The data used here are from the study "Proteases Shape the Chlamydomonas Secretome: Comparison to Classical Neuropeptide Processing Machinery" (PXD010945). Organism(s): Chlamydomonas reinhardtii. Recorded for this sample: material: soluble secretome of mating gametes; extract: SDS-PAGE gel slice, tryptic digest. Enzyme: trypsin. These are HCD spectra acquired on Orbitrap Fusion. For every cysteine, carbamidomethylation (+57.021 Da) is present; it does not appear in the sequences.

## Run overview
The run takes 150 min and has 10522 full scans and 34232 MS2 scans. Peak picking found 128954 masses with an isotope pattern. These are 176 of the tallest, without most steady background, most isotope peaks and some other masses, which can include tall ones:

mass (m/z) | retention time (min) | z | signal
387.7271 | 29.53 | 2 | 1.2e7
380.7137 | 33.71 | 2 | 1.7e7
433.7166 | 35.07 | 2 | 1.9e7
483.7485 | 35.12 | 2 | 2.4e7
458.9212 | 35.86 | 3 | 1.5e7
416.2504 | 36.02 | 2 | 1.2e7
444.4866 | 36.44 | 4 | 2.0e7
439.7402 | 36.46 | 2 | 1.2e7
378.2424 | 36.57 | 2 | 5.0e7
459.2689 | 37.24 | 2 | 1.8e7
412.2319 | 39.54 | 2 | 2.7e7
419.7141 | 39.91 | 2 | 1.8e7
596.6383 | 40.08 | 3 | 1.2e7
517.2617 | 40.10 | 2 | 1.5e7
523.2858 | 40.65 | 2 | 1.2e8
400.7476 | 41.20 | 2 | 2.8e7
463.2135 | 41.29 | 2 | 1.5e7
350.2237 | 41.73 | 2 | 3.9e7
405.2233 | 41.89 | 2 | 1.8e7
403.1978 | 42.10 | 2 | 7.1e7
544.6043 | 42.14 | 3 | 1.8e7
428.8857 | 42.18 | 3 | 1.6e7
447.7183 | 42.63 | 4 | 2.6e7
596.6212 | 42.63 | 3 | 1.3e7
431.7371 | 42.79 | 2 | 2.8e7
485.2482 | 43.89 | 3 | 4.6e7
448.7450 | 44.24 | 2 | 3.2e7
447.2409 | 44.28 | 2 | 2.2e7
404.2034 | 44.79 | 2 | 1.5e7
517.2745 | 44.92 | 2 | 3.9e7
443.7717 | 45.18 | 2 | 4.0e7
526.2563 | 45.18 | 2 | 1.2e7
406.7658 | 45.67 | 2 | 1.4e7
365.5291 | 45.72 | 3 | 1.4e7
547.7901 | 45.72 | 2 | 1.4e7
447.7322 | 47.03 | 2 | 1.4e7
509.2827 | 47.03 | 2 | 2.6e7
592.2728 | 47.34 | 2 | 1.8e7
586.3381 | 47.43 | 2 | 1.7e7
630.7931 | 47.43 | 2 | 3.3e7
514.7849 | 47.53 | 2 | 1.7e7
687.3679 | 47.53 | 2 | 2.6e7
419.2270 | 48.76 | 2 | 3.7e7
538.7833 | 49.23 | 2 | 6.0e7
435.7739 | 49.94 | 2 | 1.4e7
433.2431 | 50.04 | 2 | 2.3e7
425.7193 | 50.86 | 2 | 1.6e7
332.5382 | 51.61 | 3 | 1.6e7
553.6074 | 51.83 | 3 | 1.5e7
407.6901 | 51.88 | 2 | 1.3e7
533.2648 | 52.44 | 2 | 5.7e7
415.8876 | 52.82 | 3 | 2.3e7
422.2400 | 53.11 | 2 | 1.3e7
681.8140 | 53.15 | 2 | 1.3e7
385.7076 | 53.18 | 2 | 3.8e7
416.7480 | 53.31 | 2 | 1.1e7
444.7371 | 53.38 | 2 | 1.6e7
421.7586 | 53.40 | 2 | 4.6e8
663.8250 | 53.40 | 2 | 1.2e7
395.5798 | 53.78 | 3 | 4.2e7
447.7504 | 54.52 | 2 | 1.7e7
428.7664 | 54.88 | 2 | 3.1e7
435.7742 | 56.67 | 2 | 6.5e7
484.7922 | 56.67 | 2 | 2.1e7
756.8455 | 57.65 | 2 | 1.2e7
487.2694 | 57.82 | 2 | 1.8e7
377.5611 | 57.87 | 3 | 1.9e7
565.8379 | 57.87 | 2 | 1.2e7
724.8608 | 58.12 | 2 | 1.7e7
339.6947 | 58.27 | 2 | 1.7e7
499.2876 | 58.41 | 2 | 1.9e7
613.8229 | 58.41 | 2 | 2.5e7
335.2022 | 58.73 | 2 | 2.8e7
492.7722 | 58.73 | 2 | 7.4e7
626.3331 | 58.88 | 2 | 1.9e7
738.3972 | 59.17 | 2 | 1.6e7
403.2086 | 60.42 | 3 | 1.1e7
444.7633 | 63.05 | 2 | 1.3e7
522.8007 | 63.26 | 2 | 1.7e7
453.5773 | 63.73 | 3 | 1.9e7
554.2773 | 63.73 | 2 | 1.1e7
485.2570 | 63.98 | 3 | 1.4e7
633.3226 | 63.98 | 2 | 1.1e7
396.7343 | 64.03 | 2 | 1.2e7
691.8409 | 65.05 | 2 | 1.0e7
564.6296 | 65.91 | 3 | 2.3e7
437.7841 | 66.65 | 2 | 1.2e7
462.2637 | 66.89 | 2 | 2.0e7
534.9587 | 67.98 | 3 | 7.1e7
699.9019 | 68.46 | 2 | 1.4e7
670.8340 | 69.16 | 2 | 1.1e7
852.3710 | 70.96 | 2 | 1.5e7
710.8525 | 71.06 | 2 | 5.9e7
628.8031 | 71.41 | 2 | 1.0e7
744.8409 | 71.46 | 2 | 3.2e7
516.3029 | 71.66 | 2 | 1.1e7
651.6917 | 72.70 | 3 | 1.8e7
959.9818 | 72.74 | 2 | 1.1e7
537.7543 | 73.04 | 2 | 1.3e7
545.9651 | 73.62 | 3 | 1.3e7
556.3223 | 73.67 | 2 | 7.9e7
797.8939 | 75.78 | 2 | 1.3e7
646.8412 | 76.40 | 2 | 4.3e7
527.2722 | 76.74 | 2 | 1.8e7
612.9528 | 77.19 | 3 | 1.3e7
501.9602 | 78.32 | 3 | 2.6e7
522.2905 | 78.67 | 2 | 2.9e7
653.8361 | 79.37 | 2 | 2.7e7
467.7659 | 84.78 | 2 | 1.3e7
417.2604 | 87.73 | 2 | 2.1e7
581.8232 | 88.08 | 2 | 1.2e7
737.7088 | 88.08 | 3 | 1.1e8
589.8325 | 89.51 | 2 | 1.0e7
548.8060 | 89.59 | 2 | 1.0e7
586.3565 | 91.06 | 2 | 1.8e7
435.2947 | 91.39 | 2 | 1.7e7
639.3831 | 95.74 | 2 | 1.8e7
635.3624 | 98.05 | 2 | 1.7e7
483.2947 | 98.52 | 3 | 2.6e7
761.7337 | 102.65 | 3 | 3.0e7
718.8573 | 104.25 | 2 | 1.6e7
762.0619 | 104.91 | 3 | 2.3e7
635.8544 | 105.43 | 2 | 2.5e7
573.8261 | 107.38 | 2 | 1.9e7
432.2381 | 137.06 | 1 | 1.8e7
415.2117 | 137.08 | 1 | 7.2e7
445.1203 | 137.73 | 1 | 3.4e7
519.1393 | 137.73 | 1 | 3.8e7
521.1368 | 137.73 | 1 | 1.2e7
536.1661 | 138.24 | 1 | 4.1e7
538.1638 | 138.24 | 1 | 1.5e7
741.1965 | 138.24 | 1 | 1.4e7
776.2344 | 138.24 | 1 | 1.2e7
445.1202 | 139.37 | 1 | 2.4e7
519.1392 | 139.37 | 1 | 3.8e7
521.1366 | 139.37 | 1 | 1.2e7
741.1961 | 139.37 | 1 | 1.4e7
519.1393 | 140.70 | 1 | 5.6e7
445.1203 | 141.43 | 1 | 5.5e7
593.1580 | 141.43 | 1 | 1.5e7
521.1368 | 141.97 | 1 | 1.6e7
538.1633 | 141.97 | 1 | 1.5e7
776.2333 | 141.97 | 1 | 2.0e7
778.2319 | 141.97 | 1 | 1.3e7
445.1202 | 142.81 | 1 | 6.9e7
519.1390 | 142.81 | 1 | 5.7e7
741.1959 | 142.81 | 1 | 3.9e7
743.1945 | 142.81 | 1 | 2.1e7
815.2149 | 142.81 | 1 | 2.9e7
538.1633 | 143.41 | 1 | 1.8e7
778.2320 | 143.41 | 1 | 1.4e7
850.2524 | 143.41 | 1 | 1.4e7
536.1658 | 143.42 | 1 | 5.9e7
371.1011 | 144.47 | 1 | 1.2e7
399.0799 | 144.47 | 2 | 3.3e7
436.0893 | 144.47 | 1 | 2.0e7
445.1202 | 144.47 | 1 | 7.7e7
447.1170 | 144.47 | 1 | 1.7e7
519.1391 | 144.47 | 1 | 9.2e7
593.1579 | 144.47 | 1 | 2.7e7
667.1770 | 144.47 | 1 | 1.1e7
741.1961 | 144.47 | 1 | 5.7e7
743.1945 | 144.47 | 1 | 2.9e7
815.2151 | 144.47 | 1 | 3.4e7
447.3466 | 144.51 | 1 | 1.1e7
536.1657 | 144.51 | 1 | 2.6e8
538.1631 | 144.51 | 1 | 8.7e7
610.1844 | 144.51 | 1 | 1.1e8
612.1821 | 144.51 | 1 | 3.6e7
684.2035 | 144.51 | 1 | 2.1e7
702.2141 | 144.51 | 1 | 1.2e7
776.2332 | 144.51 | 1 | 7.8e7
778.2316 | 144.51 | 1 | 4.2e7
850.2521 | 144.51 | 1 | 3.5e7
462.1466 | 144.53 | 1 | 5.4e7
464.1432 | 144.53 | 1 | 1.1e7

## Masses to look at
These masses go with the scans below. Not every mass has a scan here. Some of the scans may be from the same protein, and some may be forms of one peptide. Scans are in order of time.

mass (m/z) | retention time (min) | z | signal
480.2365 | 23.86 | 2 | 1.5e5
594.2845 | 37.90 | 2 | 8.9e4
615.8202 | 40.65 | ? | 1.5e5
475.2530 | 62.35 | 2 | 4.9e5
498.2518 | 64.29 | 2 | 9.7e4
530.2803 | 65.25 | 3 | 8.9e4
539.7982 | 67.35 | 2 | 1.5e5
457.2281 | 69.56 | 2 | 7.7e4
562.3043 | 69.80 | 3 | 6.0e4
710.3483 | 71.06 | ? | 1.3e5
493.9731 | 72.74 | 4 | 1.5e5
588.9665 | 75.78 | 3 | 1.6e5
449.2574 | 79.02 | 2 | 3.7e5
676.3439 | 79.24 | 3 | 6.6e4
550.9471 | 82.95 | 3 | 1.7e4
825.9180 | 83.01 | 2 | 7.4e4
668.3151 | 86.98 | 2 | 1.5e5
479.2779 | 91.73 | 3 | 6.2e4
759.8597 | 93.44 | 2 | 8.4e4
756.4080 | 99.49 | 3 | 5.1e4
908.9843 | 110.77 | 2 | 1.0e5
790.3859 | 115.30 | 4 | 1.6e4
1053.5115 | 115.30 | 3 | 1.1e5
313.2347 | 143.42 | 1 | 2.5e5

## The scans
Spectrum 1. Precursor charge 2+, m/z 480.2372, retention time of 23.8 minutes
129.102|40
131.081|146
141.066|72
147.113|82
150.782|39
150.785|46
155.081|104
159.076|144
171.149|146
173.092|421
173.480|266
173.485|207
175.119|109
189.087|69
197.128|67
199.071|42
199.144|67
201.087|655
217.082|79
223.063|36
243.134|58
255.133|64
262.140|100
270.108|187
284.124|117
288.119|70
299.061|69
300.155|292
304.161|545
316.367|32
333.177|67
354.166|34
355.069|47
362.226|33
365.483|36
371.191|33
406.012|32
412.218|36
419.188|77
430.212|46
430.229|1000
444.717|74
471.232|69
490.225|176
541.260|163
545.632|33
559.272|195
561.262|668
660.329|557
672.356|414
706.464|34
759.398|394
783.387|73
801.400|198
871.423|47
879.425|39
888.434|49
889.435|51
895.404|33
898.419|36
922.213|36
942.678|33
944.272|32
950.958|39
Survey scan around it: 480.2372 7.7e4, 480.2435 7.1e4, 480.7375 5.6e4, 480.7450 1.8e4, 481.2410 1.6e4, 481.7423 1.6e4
Fragment matches:
| m/z | ion |
|---|---|
| 129.102 | y1-H2O |
| 131.081 | a2 |
| 141.066 | b2-H2O |
| 147.113 | y1 |
| 159.076 | b2 |
| 262.140 | y2 |
| 270.108 | b3-H2O |
| 284.124 | int. PAD |
| 288.119 | b3 |
| 333.177 | y3 |
| 412.218 | y4-H2O |
| 430.229 | y4 |
| 444.717 | y8++ |
| 471.232 | p-H2O++ |
| 541.260 | y5-H2O |
| 559.272 | y5 |
| 672.356 | y6 |
| 783.387 | y7-H2O |
| 801.400 | y7 |
| 888.434 | y8 |
| 889.435 | y8 iso1 |
Possible identities:
1. ASELEPADK | 99%
Protein: peptidylprolyl isomerase (CHLRE_01g047700v5, A8HN48)

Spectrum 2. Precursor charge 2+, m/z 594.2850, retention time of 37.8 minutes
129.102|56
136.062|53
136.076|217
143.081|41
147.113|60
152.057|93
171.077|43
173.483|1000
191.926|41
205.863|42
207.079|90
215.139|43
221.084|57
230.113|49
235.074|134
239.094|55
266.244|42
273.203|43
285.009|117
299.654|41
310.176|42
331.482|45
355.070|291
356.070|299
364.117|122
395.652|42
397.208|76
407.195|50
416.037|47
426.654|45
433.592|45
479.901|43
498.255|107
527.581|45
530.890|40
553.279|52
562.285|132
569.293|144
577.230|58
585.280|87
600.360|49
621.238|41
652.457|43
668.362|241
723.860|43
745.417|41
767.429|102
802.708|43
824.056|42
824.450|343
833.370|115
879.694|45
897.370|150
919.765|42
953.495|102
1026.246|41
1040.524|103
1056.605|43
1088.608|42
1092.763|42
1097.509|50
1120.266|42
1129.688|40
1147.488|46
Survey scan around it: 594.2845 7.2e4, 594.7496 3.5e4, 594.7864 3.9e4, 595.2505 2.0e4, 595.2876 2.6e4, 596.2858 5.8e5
Fragment matches:
| m/z | ion |
|---|---|
| 129.102 | y1-H2O |
| 136.076 | Imm-Y |
| 147.113 | y1 |
| 171.077 | b2-CH4SO |
| 207.079 | a2 |
| 235.074 | b2 |
| 310.176 | y2 |
| 364.117 | b3 |
| 397.208 | y3 |
| 498.255 | y4 |
| 562.285 | p-CH4SO++ |
| 569.293 | y5 |
| 585.280 | p-H2O++ |
| 668.362 | y6 |
| 767.429 | y7 |
| 824.450 | y8 |
| 953.495 | y9 |
| 1040.524 | y10 |
Possible identities:
1. M(+15.99)SEGVVATSYK | 99%
Protein: H/ACA ribonucleoprotein complex subunit (CHLRE_13g567850v5, A0A2K3CZF8)

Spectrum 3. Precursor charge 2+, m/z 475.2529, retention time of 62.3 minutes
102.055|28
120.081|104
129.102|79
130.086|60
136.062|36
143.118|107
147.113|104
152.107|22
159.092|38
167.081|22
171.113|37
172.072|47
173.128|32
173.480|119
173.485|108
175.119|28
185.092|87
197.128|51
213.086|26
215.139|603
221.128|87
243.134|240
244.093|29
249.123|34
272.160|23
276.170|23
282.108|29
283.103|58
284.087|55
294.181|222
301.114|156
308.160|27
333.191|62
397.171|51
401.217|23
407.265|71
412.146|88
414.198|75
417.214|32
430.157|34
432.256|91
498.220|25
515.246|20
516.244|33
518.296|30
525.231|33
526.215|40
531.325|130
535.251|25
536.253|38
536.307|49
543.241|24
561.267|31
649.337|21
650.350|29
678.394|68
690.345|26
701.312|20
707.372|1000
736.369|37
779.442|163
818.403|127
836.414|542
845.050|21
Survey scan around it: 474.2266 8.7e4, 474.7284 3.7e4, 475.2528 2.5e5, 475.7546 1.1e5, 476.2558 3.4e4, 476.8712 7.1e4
Fragment matches:
| m/z | ion |
|---|---|
| 102.055 | Imm-E |
| 120.081 | Imm-F |
| 129.102 | y1-H2O |
| 130.086 | y1-NH3 |
| 147.113 | y1 |
| 172.072 | int. GN |
| 215.139 | a2 |
| 243.134 | b2 |
| 244.093 | int. NE |
| 272.160 | a3 |
| 276.170 | y2-H2O |
| 283.103 | int. EGN-H2O |
| 294.181 | y2 |
| 301.114 | int. EGN |
| 397.171 | b4-NH3 |
| 407.265 | y3 |
| 414.198 | b4 |
| 430.157 | int. EGNE |
| 515.246 | a5 |
| 518.296 | y4-H2O |
| 525.231 | b5-H2O |
| 526.215 | b5-NH3 |
| 536.307 | y4 |
| 543.241 | b5 |
| 650.350 | y5 |
| 690.345 | y6-NH3 |
| 707.372 | y6 |
| 818.403 | y7-H2O |
| 836.414 | y7 |
Possible identities:
1. LEGNELFK | 99%
Protein: peptidylprolyl isomerase (CHLRE_01g047700v5, A8HN48)

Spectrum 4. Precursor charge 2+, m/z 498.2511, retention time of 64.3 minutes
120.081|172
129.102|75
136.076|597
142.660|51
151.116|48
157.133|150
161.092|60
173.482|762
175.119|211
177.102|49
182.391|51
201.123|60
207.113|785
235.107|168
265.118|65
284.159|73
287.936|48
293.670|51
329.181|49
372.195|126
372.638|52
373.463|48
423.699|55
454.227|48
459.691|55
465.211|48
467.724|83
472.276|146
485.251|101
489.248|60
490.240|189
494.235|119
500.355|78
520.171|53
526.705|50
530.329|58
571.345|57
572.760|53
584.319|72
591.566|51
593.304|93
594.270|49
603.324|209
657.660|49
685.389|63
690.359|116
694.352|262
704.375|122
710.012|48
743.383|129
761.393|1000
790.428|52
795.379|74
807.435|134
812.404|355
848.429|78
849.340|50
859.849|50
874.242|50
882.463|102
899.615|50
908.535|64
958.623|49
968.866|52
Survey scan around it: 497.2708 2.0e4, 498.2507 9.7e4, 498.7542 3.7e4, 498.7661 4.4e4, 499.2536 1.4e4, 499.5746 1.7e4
Fragment matches:
| m/z | ion |
|---|---|
| 136.076 | Imm-Y |
| 175.119 | y1 |
| 207.113 | a2 |
| 235.107 | b2 |
| 372.195 | y6-H2O++ |
| 489.248 | p-H2O++ |
| 490.240 | y3 |
| 603.324 | y4 |
| 704.375 | y5 |
| 743.383 | y6-H2O |
| 761.393 | y6 |
Possible identities:
1. AYGTIWER | 99%
Protein: Phosphoglycerate mutase (CHLRE_13g564000v5, A0A2K3CZ43)

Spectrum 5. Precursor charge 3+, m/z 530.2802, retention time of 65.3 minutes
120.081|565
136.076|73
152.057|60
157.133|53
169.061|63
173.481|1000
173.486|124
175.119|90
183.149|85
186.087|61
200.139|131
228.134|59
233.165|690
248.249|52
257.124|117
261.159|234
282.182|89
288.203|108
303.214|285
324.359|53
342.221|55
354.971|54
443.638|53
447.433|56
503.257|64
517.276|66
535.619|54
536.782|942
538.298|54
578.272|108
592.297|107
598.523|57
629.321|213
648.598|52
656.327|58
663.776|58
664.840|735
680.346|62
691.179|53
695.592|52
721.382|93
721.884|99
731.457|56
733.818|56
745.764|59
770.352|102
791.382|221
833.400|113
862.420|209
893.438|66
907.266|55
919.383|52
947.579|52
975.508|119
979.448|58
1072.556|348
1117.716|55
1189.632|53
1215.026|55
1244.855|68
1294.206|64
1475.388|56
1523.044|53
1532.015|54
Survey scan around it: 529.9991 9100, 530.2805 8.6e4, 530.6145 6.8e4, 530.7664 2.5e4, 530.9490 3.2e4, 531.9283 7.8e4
Fragment matches:
| m/z | ion |
|---|---|
| 120.081 | Imm-F |
| 175.119 | y1 |
| 186.087 | int. GQ |
| 233.165 | a2 |
| 257.124 | int. AGQ |
| 261.159 | b2 |
| 282.182 | int. PLA |
| 303.214 | y2 |
| 517.276 | b5 |
| 536.782 | y9++ |
| 578.272 | y4 |
| 592.297 | y10-NH3++ |
| 629.321 | y11++ |
| 656.327 | y12-NH3++ |
| 664.840 | y12++ |
| 721.382 | y13++ |
| 721.884 | y13++ iso1 |
| 791.382 | y6 |
| 862.420 | y7 |
| 975.508 | y8 |
| 1072.556 | y9 |
Possible identities:
1. FLAGQPLANVCDKR | 99%
Protein: D-isomer specific 2-hydroxyacid dehydrogenase NAD-binding domain-containing protein (CHLRE_16g689700v5, A0A2K3CU69)

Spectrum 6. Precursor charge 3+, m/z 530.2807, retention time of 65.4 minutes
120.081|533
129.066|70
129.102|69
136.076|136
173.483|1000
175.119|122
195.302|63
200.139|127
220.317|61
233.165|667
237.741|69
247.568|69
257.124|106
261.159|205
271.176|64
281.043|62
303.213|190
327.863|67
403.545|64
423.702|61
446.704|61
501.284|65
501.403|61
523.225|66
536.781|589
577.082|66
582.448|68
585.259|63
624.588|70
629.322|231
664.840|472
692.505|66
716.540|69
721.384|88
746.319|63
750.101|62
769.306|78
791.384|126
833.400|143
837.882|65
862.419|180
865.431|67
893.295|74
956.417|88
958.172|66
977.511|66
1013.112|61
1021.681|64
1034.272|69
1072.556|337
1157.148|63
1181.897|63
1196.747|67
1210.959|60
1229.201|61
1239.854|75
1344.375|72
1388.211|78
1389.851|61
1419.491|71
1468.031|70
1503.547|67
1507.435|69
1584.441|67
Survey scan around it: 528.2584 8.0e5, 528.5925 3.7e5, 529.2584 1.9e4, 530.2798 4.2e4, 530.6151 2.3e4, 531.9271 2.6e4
The same precursor as scan 5 and at about the same time. Recurring here: scan 5's y2, y6, y7, y9, y9++, y11++, y12++ and y13++.
Fragment matches:
| m/z | ion |
|---|---|
| 120.081 | Imm-F |
| 129.066 | int. AG |
| 175.119 | y1 |
| 233.165 | a2 |
| 257.124 | int. AGQ |
| 261.159 | b2 |
| 303.213 | y2 |
| 536.781 | y9++ |
| 629.322 | y11++ |
| 664.840 | y12++ |
| 721.384 | y13++ |
| 791.384 | y6 |
| 862.419 | y7 |
| 1072.556 | y9 |
Possible identities:
1. FLAGQPLANVCDKR | 99%
Protein: D-isomer specific 2-hydroxyacid dehydrogenase NAD-binding domain-containing protein (CHLRE_16g689700v5, A0A2K3CU69)

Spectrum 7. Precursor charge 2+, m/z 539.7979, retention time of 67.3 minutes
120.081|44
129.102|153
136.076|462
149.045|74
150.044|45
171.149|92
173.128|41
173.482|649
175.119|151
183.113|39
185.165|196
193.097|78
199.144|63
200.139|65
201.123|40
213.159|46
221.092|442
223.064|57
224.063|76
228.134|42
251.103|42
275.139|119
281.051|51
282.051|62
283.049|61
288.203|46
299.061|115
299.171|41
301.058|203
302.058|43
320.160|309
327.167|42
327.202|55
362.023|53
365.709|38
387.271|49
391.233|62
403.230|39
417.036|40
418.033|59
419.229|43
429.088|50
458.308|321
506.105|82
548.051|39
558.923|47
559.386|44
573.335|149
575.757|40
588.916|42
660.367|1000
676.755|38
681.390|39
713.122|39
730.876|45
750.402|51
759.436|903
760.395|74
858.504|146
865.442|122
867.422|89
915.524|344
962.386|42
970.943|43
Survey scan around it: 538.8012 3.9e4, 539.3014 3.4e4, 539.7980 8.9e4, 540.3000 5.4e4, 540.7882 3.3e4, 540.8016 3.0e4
Fragment matches:
| m/z | ion |
|---|---|
| 136.076 | Imm-Y |
| 171.149 | int. VV-CO |
| 175.119 | y1 |
| 185.165 | int. VL-CO |
| 193.097 | a2 |
| 199.144 | int. VV |
| 213.159 | int. VL |
| 221.092 | b2 |
| 288.203 | y2 |
| 320.160 | b3 |
| 387.271 | y3 |
| 391.233 | a4 |
| 419.229 | b4 |
| 458.308 | y4 |
| 573.335 | y5 |
| 660.367 | y6 |
| 759.436 | y7 |
| 858.504 | y8 |
| 915.524 | y9 |
Possible identities:
1. YGVVSDAVLR | 99%
Protein: SET domain-containing protein (CHLRE_16g664000v5, A0A2K3CTQ7)

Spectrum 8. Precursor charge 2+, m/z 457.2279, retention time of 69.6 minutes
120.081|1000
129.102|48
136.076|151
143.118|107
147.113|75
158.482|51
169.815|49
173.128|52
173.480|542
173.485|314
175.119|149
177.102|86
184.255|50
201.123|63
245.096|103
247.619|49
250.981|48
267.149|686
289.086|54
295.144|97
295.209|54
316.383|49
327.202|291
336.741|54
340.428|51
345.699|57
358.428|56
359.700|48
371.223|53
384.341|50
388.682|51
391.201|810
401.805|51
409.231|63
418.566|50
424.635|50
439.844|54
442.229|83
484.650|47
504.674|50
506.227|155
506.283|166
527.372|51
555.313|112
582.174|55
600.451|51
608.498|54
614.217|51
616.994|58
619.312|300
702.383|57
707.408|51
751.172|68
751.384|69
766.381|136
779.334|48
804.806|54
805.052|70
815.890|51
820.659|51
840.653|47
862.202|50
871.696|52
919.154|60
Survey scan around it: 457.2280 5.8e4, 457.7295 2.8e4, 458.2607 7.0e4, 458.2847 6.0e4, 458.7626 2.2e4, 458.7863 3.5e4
Fragment matches:
| m/z | ion |
|---|---|
| 120.081 | Imm-F |
| 129.102 | y1-H2O |
| 147.113 | y1 |
| 245.096 | int. PM(+15.99) |
| 267.149 | a2 |
| 295.144 | b2 |
| 327.202 | y3-CH4SO |
| 391.201 | y3 |
| 442.229 | y4-CH4SO |
| 506.227 | y4 |
| 555.313 | y5-CH4SO |
| 619.312 | y5 |
| 702.383 | y6-CH4SO |
| 766.381 | y6 |
Possible identities:
1. FFIDPM(+15.99)K | 98%
Protein: H/ACA ribonucleoprotein complex subunit (CHLRE_13g567850v5, A0A2K3CZF8)

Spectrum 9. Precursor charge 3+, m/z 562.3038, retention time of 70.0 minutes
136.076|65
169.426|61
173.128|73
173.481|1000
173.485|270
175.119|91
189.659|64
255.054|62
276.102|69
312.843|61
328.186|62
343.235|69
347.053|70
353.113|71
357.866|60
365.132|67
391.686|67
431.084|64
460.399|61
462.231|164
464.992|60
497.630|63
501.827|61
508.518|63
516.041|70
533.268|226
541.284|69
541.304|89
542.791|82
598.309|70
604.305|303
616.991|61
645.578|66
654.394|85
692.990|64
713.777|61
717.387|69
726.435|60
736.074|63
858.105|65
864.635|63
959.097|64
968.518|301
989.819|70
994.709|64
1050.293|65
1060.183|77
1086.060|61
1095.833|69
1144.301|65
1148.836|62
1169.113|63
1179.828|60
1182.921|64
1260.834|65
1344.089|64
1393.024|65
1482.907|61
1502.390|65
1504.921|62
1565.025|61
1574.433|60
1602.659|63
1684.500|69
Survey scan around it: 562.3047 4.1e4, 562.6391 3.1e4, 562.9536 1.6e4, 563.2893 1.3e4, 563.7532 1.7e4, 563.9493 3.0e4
Fragment matches:
| m/z | ion |
|---|---|
| 175.119 | y1 |
| 462.231 | y4 |
| 533.268 | y5 |
| 541.304 | b5 |
| 604.305 | y6 |
| 654.394 | b6 |
| 717.387 | y7 |
| 968.518 | b9 |
Possible identities:
1. SSLRPLEGQLAAATDR | 90%
Protein: SET domain-containing protein (CHLRE_16g664000v5, A0A2K3CTQ7)

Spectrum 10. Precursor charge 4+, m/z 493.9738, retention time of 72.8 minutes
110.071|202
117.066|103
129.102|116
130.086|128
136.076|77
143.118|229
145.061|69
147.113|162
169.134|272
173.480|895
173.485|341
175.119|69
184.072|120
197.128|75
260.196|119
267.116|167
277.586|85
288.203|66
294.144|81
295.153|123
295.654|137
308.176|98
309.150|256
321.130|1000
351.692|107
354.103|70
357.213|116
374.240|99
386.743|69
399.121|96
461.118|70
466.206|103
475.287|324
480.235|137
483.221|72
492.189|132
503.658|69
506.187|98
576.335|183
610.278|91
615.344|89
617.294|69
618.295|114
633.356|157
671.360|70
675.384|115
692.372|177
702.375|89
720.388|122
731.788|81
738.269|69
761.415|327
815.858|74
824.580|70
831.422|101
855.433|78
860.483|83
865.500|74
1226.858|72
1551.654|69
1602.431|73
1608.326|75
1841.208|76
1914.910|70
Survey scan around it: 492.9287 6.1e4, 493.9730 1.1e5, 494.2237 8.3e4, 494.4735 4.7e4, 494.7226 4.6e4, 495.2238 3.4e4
Fragment matches: none made
Possible identities: no confident match

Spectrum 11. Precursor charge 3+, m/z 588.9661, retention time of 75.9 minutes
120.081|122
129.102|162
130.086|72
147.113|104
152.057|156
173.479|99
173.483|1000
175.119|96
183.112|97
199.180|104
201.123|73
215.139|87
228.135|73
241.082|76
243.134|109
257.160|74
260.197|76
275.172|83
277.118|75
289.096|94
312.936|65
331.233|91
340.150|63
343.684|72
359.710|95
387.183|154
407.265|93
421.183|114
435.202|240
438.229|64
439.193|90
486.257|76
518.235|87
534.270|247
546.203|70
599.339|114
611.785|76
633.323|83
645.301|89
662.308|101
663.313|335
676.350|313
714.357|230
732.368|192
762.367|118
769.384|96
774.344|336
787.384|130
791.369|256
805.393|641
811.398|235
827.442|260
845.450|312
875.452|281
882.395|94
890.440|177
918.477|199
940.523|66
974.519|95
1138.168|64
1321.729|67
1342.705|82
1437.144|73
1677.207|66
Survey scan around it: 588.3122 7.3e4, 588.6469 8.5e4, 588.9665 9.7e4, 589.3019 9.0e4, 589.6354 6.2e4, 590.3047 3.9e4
Fragment matches:
| m/z | ion |
|---|---|
| 120.081 | Imm-F |
| 129.102 | y1-H2O |
| 130.086 | y1-NH3 |
| 147.113 | y1 |
| 201.123 | a2 |
| 257.160 | y2-H2O |
| 275.172 | y2 |
| 387.183 | y6-H2O++ |
| 435.202 | y3 |
| 438.229 | b7++ |
| 486.257 | int. DKIE |
| 534.270 | y4 |
| 599.339 | b5 |
| 645.301 | y5-H2O |
| 663.313 | y5 |
| 774.344 | y6-NH3 |
| 791.369 | y6 |
| 875.452 | b7 |
| 890.440 | y7 |
| 974.519 | b8 |
Possible identities:
1. LDKIEFEVQEVCQK | 99%
Protein: Pherophorin domain-containing protein (CHLRE_11g468359v5, A0A2K3D849)

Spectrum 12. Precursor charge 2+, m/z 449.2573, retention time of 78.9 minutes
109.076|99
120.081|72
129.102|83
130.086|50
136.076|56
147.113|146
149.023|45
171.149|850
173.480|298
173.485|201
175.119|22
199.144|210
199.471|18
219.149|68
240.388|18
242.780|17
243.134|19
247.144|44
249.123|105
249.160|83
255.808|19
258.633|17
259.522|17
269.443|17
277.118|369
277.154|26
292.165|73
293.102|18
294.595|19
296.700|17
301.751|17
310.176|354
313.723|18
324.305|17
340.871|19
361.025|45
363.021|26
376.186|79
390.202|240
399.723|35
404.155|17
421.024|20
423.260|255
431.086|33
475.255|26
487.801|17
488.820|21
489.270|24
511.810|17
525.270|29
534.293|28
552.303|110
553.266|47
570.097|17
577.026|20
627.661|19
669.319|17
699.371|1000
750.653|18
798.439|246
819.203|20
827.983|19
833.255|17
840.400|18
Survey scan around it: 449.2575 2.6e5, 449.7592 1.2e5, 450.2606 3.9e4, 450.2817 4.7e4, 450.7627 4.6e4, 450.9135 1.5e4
Fragment matches:
| m/z | ion |
|---|---|
| 120.081 | Imm-F |
| 129.102 | y1-H2O |
| 130.086 | y1-NH3 |
| 136.076 | Imm-Y |
| 147.113 | y1 |
| 171.149 | a2 |
| 199.144 | b2 |
| 219.149 | int. VF-CO |
| 243.134 | int. EL |
| 247.144 | int. VF |
| 249.123 | int. FE-CO |
| 249.160 | int. LY-CO |
| 277.118 | int. FE |
| 277.154 | int. LY |
| 292.165 | y2-H2O |
| 310.176 | y2 |
| 376.186 | int. VFE |
| 390.202 | int. FEL |
| 399.723 | y6++ |
| 423.260 | y3 |
| 475.255 | b4 |
| 489.270 | int. VFEL |
| 534.293 | y4-H2O |
| 552.303 | y4 |
| 553.266 | int. FELY |
| 699.371 | y5 |
| 798.439 | y6 |
Possible identities:
1. VVFELYK | 99%
Protein: peptidylprolyl isomerase (CHLRE_01g047700v5, A8HN48)

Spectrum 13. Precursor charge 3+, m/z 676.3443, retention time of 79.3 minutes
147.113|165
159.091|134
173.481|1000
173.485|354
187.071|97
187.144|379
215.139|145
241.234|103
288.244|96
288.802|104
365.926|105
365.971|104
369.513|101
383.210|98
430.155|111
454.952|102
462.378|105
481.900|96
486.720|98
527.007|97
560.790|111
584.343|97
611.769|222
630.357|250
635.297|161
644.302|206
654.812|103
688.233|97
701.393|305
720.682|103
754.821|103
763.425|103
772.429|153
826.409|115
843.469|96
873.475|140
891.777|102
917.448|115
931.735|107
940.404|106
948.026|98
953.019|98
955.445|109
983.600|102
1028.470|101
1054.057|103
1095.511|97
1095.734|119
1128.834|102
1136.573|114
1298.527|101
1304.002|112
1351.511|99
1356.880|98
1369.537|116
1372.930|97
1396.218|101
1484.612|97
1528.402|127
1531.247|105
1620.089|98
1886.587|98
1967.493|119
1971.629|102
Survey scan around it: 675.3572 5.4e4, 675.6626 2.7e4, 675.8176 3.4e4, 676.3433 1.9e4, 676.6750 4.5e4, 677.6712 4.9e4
Fragment matches:
| m/z | ion |
|---|---|
| 147.113 | y1 |
| 159.091 | Imm-W |
| 383.210 | b3-H2O |
| 630.357 | y6 |
| 701.393 | y7 |
| 772.429 | y8 |
| 826.409 | b8 |
| 873.475 | y9 |
| 955.445 | b9 |
Possible identities:
1. WTLAPAGEEQATAAGQQLGK | 90%
Protein: Phosphoglycerate mutase (CHLRE_13g564000v5, A0A2K3CZ43)

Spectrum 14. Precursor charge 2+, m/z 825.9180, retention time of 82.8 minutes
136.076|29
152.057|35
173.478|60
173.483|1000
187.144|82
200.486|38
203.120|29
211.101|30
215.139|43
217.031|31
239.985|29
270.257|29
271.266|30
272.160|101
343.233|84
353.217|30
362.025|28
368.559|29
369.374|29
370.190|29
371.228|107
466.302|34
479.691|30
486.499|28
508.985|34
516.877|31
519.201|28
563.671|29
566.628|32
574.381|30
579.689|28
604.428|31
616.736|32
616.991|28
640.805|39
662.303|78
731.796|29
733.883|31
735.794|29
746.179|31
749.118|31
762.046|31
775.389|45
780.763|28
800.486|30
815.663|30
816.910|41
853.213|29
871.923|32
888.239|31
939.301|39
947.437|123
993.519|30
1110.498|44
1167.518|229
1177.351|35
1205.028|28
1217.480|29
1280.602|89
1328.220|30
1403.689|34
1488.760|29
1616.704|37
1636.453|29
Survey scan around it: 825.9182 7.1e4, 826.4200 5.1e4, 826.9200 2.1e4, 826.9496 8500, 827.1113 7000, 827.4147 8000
Fragment matches:
| m/z | ion |
|---|---|
| 136.076 | Imm-Y |
| 187.144 | a2 |
| 215.139 | b2 |
| 272.160 | b3 |
| 343.233 | a4 |
| 353.217 | b4-H2O |
| 371.228 | b4 |
| 466.302 | b5-H2O |
| 640.805 | y12++ |
| 662.303 | y6 |
| 775.389 | y7 |
| 816.910 | p-H2O++ |
| 947.437 | y9 |
| 1110.498 | y10 |
| 1167.518 | y11 |
| 1280.602 | y12 |
Possible identities:
1. TLGVIGYGDIGQACAR | 99%
Protein: D-isomer specific 2-hydroxyacid dehydrogenase NAD-binding domain-containing protein (CHLRE_16g689700v5, A0A2K3CU69)

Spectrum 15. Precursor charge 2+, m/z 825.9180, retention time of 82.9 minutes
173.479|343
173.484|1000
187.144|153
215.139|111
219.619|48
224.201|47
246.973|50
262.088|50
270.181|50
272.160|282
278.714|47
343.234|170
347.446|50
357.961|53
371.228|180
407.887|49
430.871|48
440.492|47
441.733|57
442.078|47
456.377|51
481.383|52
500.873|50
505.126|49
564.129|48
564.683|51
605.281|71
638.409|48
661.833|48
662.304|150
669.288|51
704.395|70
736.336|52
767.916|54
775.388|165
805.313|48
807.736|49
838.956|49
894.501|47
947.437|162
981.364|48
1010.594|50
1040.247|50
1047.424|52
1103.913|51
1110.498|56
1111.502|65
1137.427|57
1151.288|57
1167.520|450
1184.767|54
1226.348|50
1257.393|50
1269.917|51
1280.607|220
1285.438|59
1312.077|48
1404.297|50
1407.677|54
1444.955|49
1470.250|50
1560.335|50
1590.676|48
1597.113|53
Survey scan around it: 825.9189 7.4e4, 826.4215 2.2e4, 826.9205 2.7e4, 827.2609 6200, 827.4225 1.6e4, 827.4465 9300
Same precursor as scan 14 and at about the same time. The peaks in common include scan 14's b3, b4, y6, y7, y9, y10, y11 and y12.
Fragment matches:
| m/z | ion |
|---|---|
| 187.144 | a2 |
| 215.139 | b2 |
| 270.181 | int. LGV |
| 272.160 | b3 |
| 343.234 | a4 |
| 371.228 | b4 |
| 605.281 | y5 |
| 662.304 | y6 |
| 704.395 | b7 |
| 775.388 | y7 |
| 947.437 | y9 |
| 1110.498 | y10 |
| 1111.502 | y10 iso1 |
| 1167.520 | y11 |
| 1280.607 | y12 |
Possible identities:
1. TLGVIGYGDIGQACAR | 99%
Protein: D-isomer specific 2-hydroxyacid dehydrogenase NAD-binding domain-containing protein (CHLRE_16g689700v5, A0A2K3CU69)

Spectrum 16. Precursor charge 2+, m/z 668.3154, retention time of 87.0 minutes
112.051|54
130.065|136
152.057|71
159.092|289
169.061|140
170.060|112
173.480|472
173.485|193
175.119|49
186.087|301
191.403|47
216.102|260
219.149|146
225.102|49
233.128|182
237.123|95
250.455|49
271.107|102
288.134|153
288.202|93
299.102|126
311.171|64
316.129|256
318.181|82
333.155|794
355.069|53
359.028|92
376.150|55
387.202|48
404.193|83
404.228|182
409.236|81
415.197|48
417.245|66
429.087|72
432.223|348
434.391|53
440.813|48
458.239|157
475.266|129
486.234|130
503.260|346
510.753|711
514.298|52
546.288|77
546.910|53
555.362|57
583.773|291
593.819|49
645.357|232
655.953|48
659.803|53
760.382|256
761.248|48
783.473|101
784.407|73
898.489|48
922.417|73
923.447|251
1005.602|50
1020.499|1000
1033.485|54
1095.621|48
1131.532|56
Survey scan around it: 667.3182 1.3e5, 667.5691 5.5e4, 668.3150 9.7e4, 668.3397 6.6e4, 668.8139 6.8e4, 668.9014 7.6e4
Fragment matches:
| m/z | ion |
|---|---|
| 159.092 | Imm-W |
| 175.119 | y1 |
| 288.134 | a2 |
| 288.202 | y2 |
| 316.129 | b2 |
| 376.150 | int. PYD |
| 417.245 | y3 |
| 510.753 | y8++ |
| 546.288 | y4 |
| 645.357 | y5 |
| 659.803 | p-NH3++ |
| 760.382 | y6 |
| 923.447 | y7 |
| 1020.499 | y8 |
| 1131.532 | y9-H2O |
Possible identities:
1. WEPYDVEELR | 99%
Protein: D-isomer specific 2-hydroxyacid dehydrogenase NAD-binding domain-containing protein (CHLRE_16g689700v5, A0A2K3CU69)

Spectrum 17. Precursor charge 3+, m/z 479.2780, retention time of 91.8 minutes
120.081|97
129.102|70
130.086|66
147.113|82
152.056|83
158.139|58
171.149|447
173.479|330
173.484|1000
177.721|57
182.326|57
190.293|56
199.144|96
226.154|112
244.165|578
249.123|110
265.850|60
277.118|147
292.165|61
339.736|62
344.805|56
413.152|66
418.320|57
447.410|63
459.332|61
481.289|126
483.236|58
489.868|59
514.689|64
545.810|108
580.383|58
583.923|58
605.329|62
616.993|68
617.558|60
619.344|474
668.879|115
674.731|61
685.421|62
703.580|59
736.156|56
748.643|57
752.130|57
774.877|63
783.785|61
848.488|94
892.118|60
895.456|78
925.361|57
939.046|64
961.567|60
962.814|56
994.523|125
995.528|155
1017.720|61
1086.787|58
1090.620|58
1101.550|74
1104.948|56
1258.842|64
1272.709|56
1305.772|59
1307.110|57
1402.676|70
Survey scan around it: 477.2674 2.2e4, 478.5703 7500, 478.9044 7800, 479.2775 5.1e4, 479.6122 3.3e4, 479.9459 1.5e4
Compared with scan 12, the neutral mass is about 538.31 Da heavier. The peaks in common include that scan's b2 and y1. Moved by the same mass, divided by the ion's charge: that scan's y2 to 848.488 (y7 here), y3 to 961.567 (y8 here), y4 to 1090.620 (y9 here), y6++ to 668.879 (y11++ here).
Fragment matches:
| m/z | ion |
|---|---|
| 120.081 | Imm-F |
| 129.102 | y1-H2O |
| 130.086 | y1-NH3 |
| 147.113 | y1 |
| 171.149 | a2 |
| 199.144 | b2 |
| 226.154 | y2-H2O |
| 244.165 | y2 |
| 481.289 | y8++ |
| 545.810 | y9++ |
| 619.344 | y10++ |
| 668.879 | y11++ |
| 685.421 | y6 |
| 848.488 | y7 |
| 961.567 | y8 |
| 994.523 | b8 |
| 995.528 | b8 iso1 |
| 1090.620 | y9 |
Possible identities:
1. VVFELYKDVVPK | 99%
Protein: peptidylprolyl isomerase (CHLRE_01g047700v5, A8HN48)

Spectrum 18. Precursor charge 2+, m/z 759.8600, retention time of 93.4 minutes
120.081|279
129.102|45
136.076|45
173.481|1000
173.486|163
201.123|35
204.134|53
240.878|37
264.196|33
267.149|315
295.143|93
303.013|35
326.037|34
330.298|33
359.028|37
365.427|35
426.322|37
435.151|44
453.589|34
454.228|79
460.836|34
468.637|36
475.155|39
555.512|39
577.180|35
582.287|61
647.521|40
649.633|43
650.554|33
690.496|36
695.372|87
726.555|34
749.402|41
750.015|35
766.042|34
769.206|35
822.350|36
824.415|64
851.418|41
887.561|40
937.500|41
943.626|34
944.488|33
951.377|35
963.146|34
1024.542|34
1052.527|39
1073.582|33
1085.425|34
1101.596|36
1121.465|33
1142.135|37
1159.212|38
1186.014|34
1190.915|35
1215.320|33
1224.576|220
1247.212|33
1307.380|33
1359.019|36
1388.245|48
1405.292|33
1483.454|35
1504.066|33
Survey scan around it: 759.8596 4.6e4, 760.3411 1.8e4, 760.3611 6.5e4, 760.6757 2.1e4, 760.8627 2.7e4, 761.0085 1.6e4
Fragment matches:
| m/z | ion |
|---|---|
| 120.081 | Imm-F |
| 129.102 | y1-H2O |
| 136.076 | Imm-Y |
| 204.134 | y2 |
| 267.149 | a2 |
| 295.143 | b2 |
| 435.151 | int. FGDD |
| 454.228 | y4 |
| 582.287 | y5 |
| 695.372 | y6 |
| 824.415 | y7 |
| 937.500 | y8 |
| 1052.527 | y9 |
| 1224.576 | y11 |
Possible identities:
1. FFGDDLELQSYGK | 99%
Protein: Phosphoglycerate mutase (CHLRE_13g564000v5, A0A2K3CZ43)

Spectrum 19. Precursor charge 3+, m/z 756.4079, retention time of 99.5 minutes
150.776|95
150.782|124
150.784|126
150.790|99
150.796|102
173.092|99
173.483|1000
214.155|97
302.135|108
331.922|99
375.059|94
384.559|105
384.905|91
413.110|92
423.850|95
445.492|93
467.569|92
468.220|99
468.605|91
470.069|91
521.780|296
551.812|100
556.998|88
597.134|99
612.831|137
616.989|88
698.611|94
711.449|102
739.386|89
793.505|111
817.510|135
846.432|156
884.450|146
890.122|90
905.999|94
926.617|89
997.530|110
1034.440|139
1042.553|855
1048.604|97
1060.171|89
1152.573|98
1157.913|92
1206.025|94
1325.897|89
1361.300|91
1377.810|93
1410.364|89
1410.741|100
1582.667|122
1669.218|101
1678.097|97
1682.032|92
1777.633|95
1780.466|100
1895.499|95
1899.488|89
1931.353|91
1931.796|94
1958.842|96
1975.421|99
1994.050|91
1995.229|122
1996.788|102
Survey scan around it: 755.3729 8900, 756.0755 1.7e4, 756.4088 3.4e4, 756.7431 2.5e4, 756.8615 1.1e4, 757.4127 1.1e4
Fragment matches:
| m/z | ion |
|---|---|
| 173.092 | b2 |
| 302.135 | b3 |
| 521.780 | y9++ |
| 846.432 | y7 |
| 884.450 | b10 |
| 997.530 | b11 |
| 1042.553 | y9 |
Possible identities:
1. TAELAAQAAGLQVPVQTAEELR picked at isotope +1 | 90%
Protein: Phosphoglycerate mutase (CHLRE_13g564000v5, A0A2K3CZ43)

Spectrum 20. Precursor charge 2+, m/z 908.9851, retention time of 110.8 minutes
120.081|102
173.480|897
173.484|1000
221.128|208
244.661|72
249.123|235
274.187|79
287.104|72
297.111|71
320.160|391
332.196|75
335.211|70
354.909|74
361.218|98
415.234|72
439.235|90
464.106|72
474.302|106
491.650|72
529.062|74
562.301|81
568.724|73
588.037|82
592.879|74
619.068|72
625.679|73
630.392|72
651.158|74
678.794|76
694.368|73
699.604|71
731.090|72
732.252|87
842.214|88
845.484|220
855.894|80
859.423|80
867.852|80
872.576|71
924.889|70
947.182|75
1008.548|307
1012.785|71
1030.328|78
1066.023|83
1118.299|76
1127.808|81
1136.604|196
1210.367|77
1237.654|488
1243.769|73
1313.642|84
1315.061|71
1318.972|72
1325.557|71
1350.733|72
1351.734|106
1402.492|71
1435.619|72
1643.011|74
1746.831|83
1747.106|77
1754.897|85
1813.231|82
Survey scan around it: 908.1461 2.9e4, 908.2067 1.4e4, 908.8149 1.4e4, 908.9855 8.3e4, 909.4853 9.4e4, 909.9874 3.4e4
Fragment matches:
| m/z | ion |
|---|---|
| 120.081 | Imm-F |
| 221.128 | a2 |
| 249.123 | b2 |
| 274.187 | y2 |
| 320.160 | b3 |
| 332.196 | int. AFL |
| 361.218 | y3 |
| 474.302 | y4 |
| 562.301 | b5-H2O |
| 630.392 | y6 |
| 845.484 | y8 |
| 1008.548 | y9 |
| 1136.604 | y10 |
| 1237.654 | y11 |
| 1350.733 | y12 |
| 1351.734 | y12 iso1 |
Possible identities:
1. TFAFLTQYNTGVLSVR | 99%
Protein: Pherophorin domain-containing protein (CHLRE_11g468359v5, A0A2K3D849)

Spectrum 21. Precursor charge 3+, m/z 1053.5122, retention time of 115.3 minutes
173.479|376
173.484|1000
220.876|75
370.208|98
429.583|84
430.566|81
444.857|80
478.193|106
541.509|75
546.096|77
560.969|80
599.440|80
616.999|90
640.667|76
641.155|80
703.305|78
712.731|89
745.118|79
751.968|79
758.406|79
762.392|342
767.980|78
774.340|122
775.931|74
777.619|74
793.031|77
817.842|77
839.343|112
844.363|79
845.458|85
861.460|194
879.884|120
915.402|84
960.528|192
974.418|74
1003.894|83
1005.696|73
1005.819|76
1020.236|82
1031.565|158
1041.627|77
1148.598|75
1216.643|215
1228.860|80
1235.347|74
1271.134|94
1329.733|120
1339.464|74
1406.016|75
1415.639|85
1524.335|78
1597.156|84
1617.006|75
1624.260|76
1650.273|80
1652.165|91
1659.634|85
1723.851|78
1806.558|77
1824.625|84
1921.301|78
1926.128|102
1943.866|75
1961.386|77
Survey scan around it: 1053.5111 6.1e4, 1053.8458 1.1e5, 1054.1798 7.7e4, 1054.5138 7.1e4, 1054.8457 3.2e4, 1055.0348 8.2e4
Fragment matches:
| m/z | ion |
|---|---|
| 370.208 | int. ALGQ |
| 478.193 | b5 |
| 703.305 | b7 |
| 762.392 | y6 |
| 774.340 | b8 |
| 861.460 | y7 |
| 960.528 | y8 |
| 974.418 | b10 |
| 1031.565 | y9 |
| 1216.643 | y11 |
| 1329.733 | y12 |
Possible identities:
1. SGFADPQAAEAAGEEQQAALGQAVVSCLLNR | 90%
Protein: peptidylprolyl isomerase (CHLRE_01g047700v5, A8HN48)

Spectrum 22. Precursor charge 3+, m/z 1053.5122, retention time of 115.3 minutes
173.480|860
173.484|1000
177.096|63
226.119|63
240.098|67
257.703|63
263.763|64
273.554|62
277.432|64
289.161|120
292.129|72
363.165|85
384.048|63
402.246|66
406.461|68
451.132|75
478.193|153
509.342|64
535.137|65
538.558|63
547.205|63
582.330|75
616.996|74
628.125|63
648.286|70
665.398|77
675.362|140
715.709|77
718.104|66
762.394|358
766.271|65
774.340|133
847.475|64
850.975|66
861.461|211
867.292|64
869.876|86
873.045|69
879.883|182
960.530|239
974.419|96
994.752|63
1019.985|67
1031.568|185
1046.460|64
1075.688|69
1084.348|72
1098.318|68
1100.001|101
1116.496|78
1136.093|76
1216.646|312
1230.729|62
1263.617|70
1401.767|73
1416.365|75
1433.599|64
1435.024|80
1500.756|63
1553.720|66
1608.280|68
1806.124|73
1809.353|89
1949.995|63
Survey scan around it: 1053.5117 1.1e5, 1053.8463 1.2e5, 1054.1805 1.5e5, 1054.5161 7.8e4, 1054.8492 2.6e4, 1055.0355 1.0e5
Same precursor as scan 21 and at about the same time. The peaks in common include that scan's b5, b8, b10, y6, y7, y8, y9 and y11.
Fragment matches:
| m/z | ion |
|---|---|
| 289.161 | y2 |
| 292.129 | b3 |
| 363.165 | b4 |
| 402.246 | y3 |
| 478.193 | b5 |
| 675.362 | y5 |
| 762.394 | y6 |
| 774.340 | b8 |
| 861.461 | y7 |
| 960.530 | y8 |
| 974.419 | b10 |
| 1031.568 | y9 |
| 1116.496 | b12 |
| 1216.646 | y11 |
Possible identities:
1. SGFADPQAAEAAGEEQQAALGQAVVSCLLNR | 90%
Protein: peptidylprolyl isomerase (CHLRE_01g047700v5, A8HN48)

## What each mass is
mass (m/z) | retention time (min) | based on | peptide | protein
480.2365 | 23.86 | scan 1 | ASELEPADK | peptidylprolyl isomerase (A8HN48)
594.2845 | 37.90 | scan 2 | M(+15.99)SEGVVATSYK | H/ACA ribonucleoprotein complex subunit (A0A2K3CZF8)
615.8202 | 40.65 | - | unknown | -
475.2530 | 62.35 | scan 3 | LEGNELFK | peptidylprolyl isomerase (A8HN48)
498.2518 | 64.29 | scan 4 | AYGTIWER | Phosphoglycerate mutase (A0A2K3CZ43)
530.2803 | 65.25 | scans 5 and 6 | FLAGQPLANVCDKR | D-isomer specific 2-hydroxyacid dehydrogenase NAD-binding domain-containing protein (A0A2K3CU69)
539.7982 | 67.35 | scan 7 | YGVVSDAVLR | SET domain-containing protein (A0A2K3CTQ7)
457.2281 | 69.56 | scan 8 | FFIDPM(+15.99)K | H/ACA ribonucleoprotein complex subunit (A0A2K3CZF8)
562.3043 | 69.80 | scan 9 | SSLRPLEGQLAAATDR | SET domain-containing protein (A0A2K3CTQ7)
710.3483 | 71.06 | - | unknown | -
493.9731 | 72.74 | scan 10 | unknown | -
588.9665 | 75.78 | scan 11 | LDKIEFEVQEVCQK | Pherophorin domain-containing protein (A0A2K3D849)
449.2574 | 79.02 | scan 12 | VVFELYK | peptidylprolyl isomerase (A8HN48)
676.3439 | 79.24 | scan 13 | WTLAPAGEEQATAAGQQLGK | Phosphoglycerate mutase (A0A2K3CZ43)
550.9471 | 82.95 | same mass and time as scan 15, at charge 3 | TLGVIGYGDIGQACAR | D-isomer specific 2-hydroxyacid dehydrogenase NAD-binding domain-containing protein (A0A2K3CU69)
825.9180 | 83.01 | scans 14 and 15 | TLGVIGYGDIGQACAR | D-isomer specific 2-hydroxyacid dehydrogenase NAD-binding domain-containing protein (A0A2K3CU69)
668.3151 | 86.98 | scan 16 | WEPYDVEELR | D-isomer specific 2-hydroxyacid dehydrogenase NAD-binding domain-containing protein (A0A2K3CU69)
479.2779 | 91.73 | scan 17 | VVFELYKDVVPK | peptidylprolyl isomerase (A8HN48)
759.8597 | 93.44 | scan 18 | FFGDDLELQSYGK | Phosphoglycerate mutase (A0A2K3CZ43)
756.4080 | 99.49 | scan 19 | TAELAAQAAGLQVPVQTAEELR picked at isotope +1 | Phosphoglycerate mutase (A0A2K3CZ43)
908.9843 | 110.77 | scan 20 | TFAFLTQYNTGVLSVR | Pherophorin domain-containing protein (A0A2K3D849)
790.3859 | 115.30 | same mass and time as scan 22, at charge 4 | SGFADPQAAEAAGEEQQAALGQAVVSCLLNR | peptidylprolyl isomerase (A8HN48)
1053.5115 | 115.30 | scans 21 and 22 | SGFADPQAAEAAGEEQQAALGQAVVSCLLNR | peptidylprolyl isomerase (A8HN48)
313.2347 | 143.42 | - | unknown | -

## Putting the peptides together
- Scans 1, 3, 12, 17, 21 and 22: 5 peptides of peptidylprolyl isomerase (CHLRE_01g047700v5, A8HN48). These scans cover residues 27-38, 228-235, 256-286 and 340-348 of its 377 residues.
- Scans 2 and 8: 2 peptides of H/ACA ribonucleoprotein complex subunit (CHLRE_13g567850v5, A0A2K3CZF8). These scans cover residues 110-120 and 125-131 of its 220 residues.
- Scans 4, 13, 18 and 19: 4 peptides of Phosphoglycerate mutase (CHLRE_13g564000v5, A0A2K3CZ43). These scans cover residues 37-56, 81-102 and 105-125 of its 239 residues.
- Scans 5, 6, 14, 15 and 16: 3 peptides of D-isomer specific 2-hydroxyacid dehydrogenase NAD-binding domain-containing protein (CHLRE_16g689700v5, A0A2K3CU69). These scans cover residues 191-200, 203-218 and 369-382 of its 385 residues.
- Scans 7 and 9: 2 peptides of SET domain-containing protein (CHLRE_16g664000v5, A0A2K3CTQ7). These scans cover residues 335-350 and 467-476 of its 527 residues.
- Scans 11 and 20: 2 peptides of Pherophorin domain-containing protein (CHLRE_11g468359v5, A0A2K3D849). These scans cover residues 103-116 and 129-144 of its 704 residues.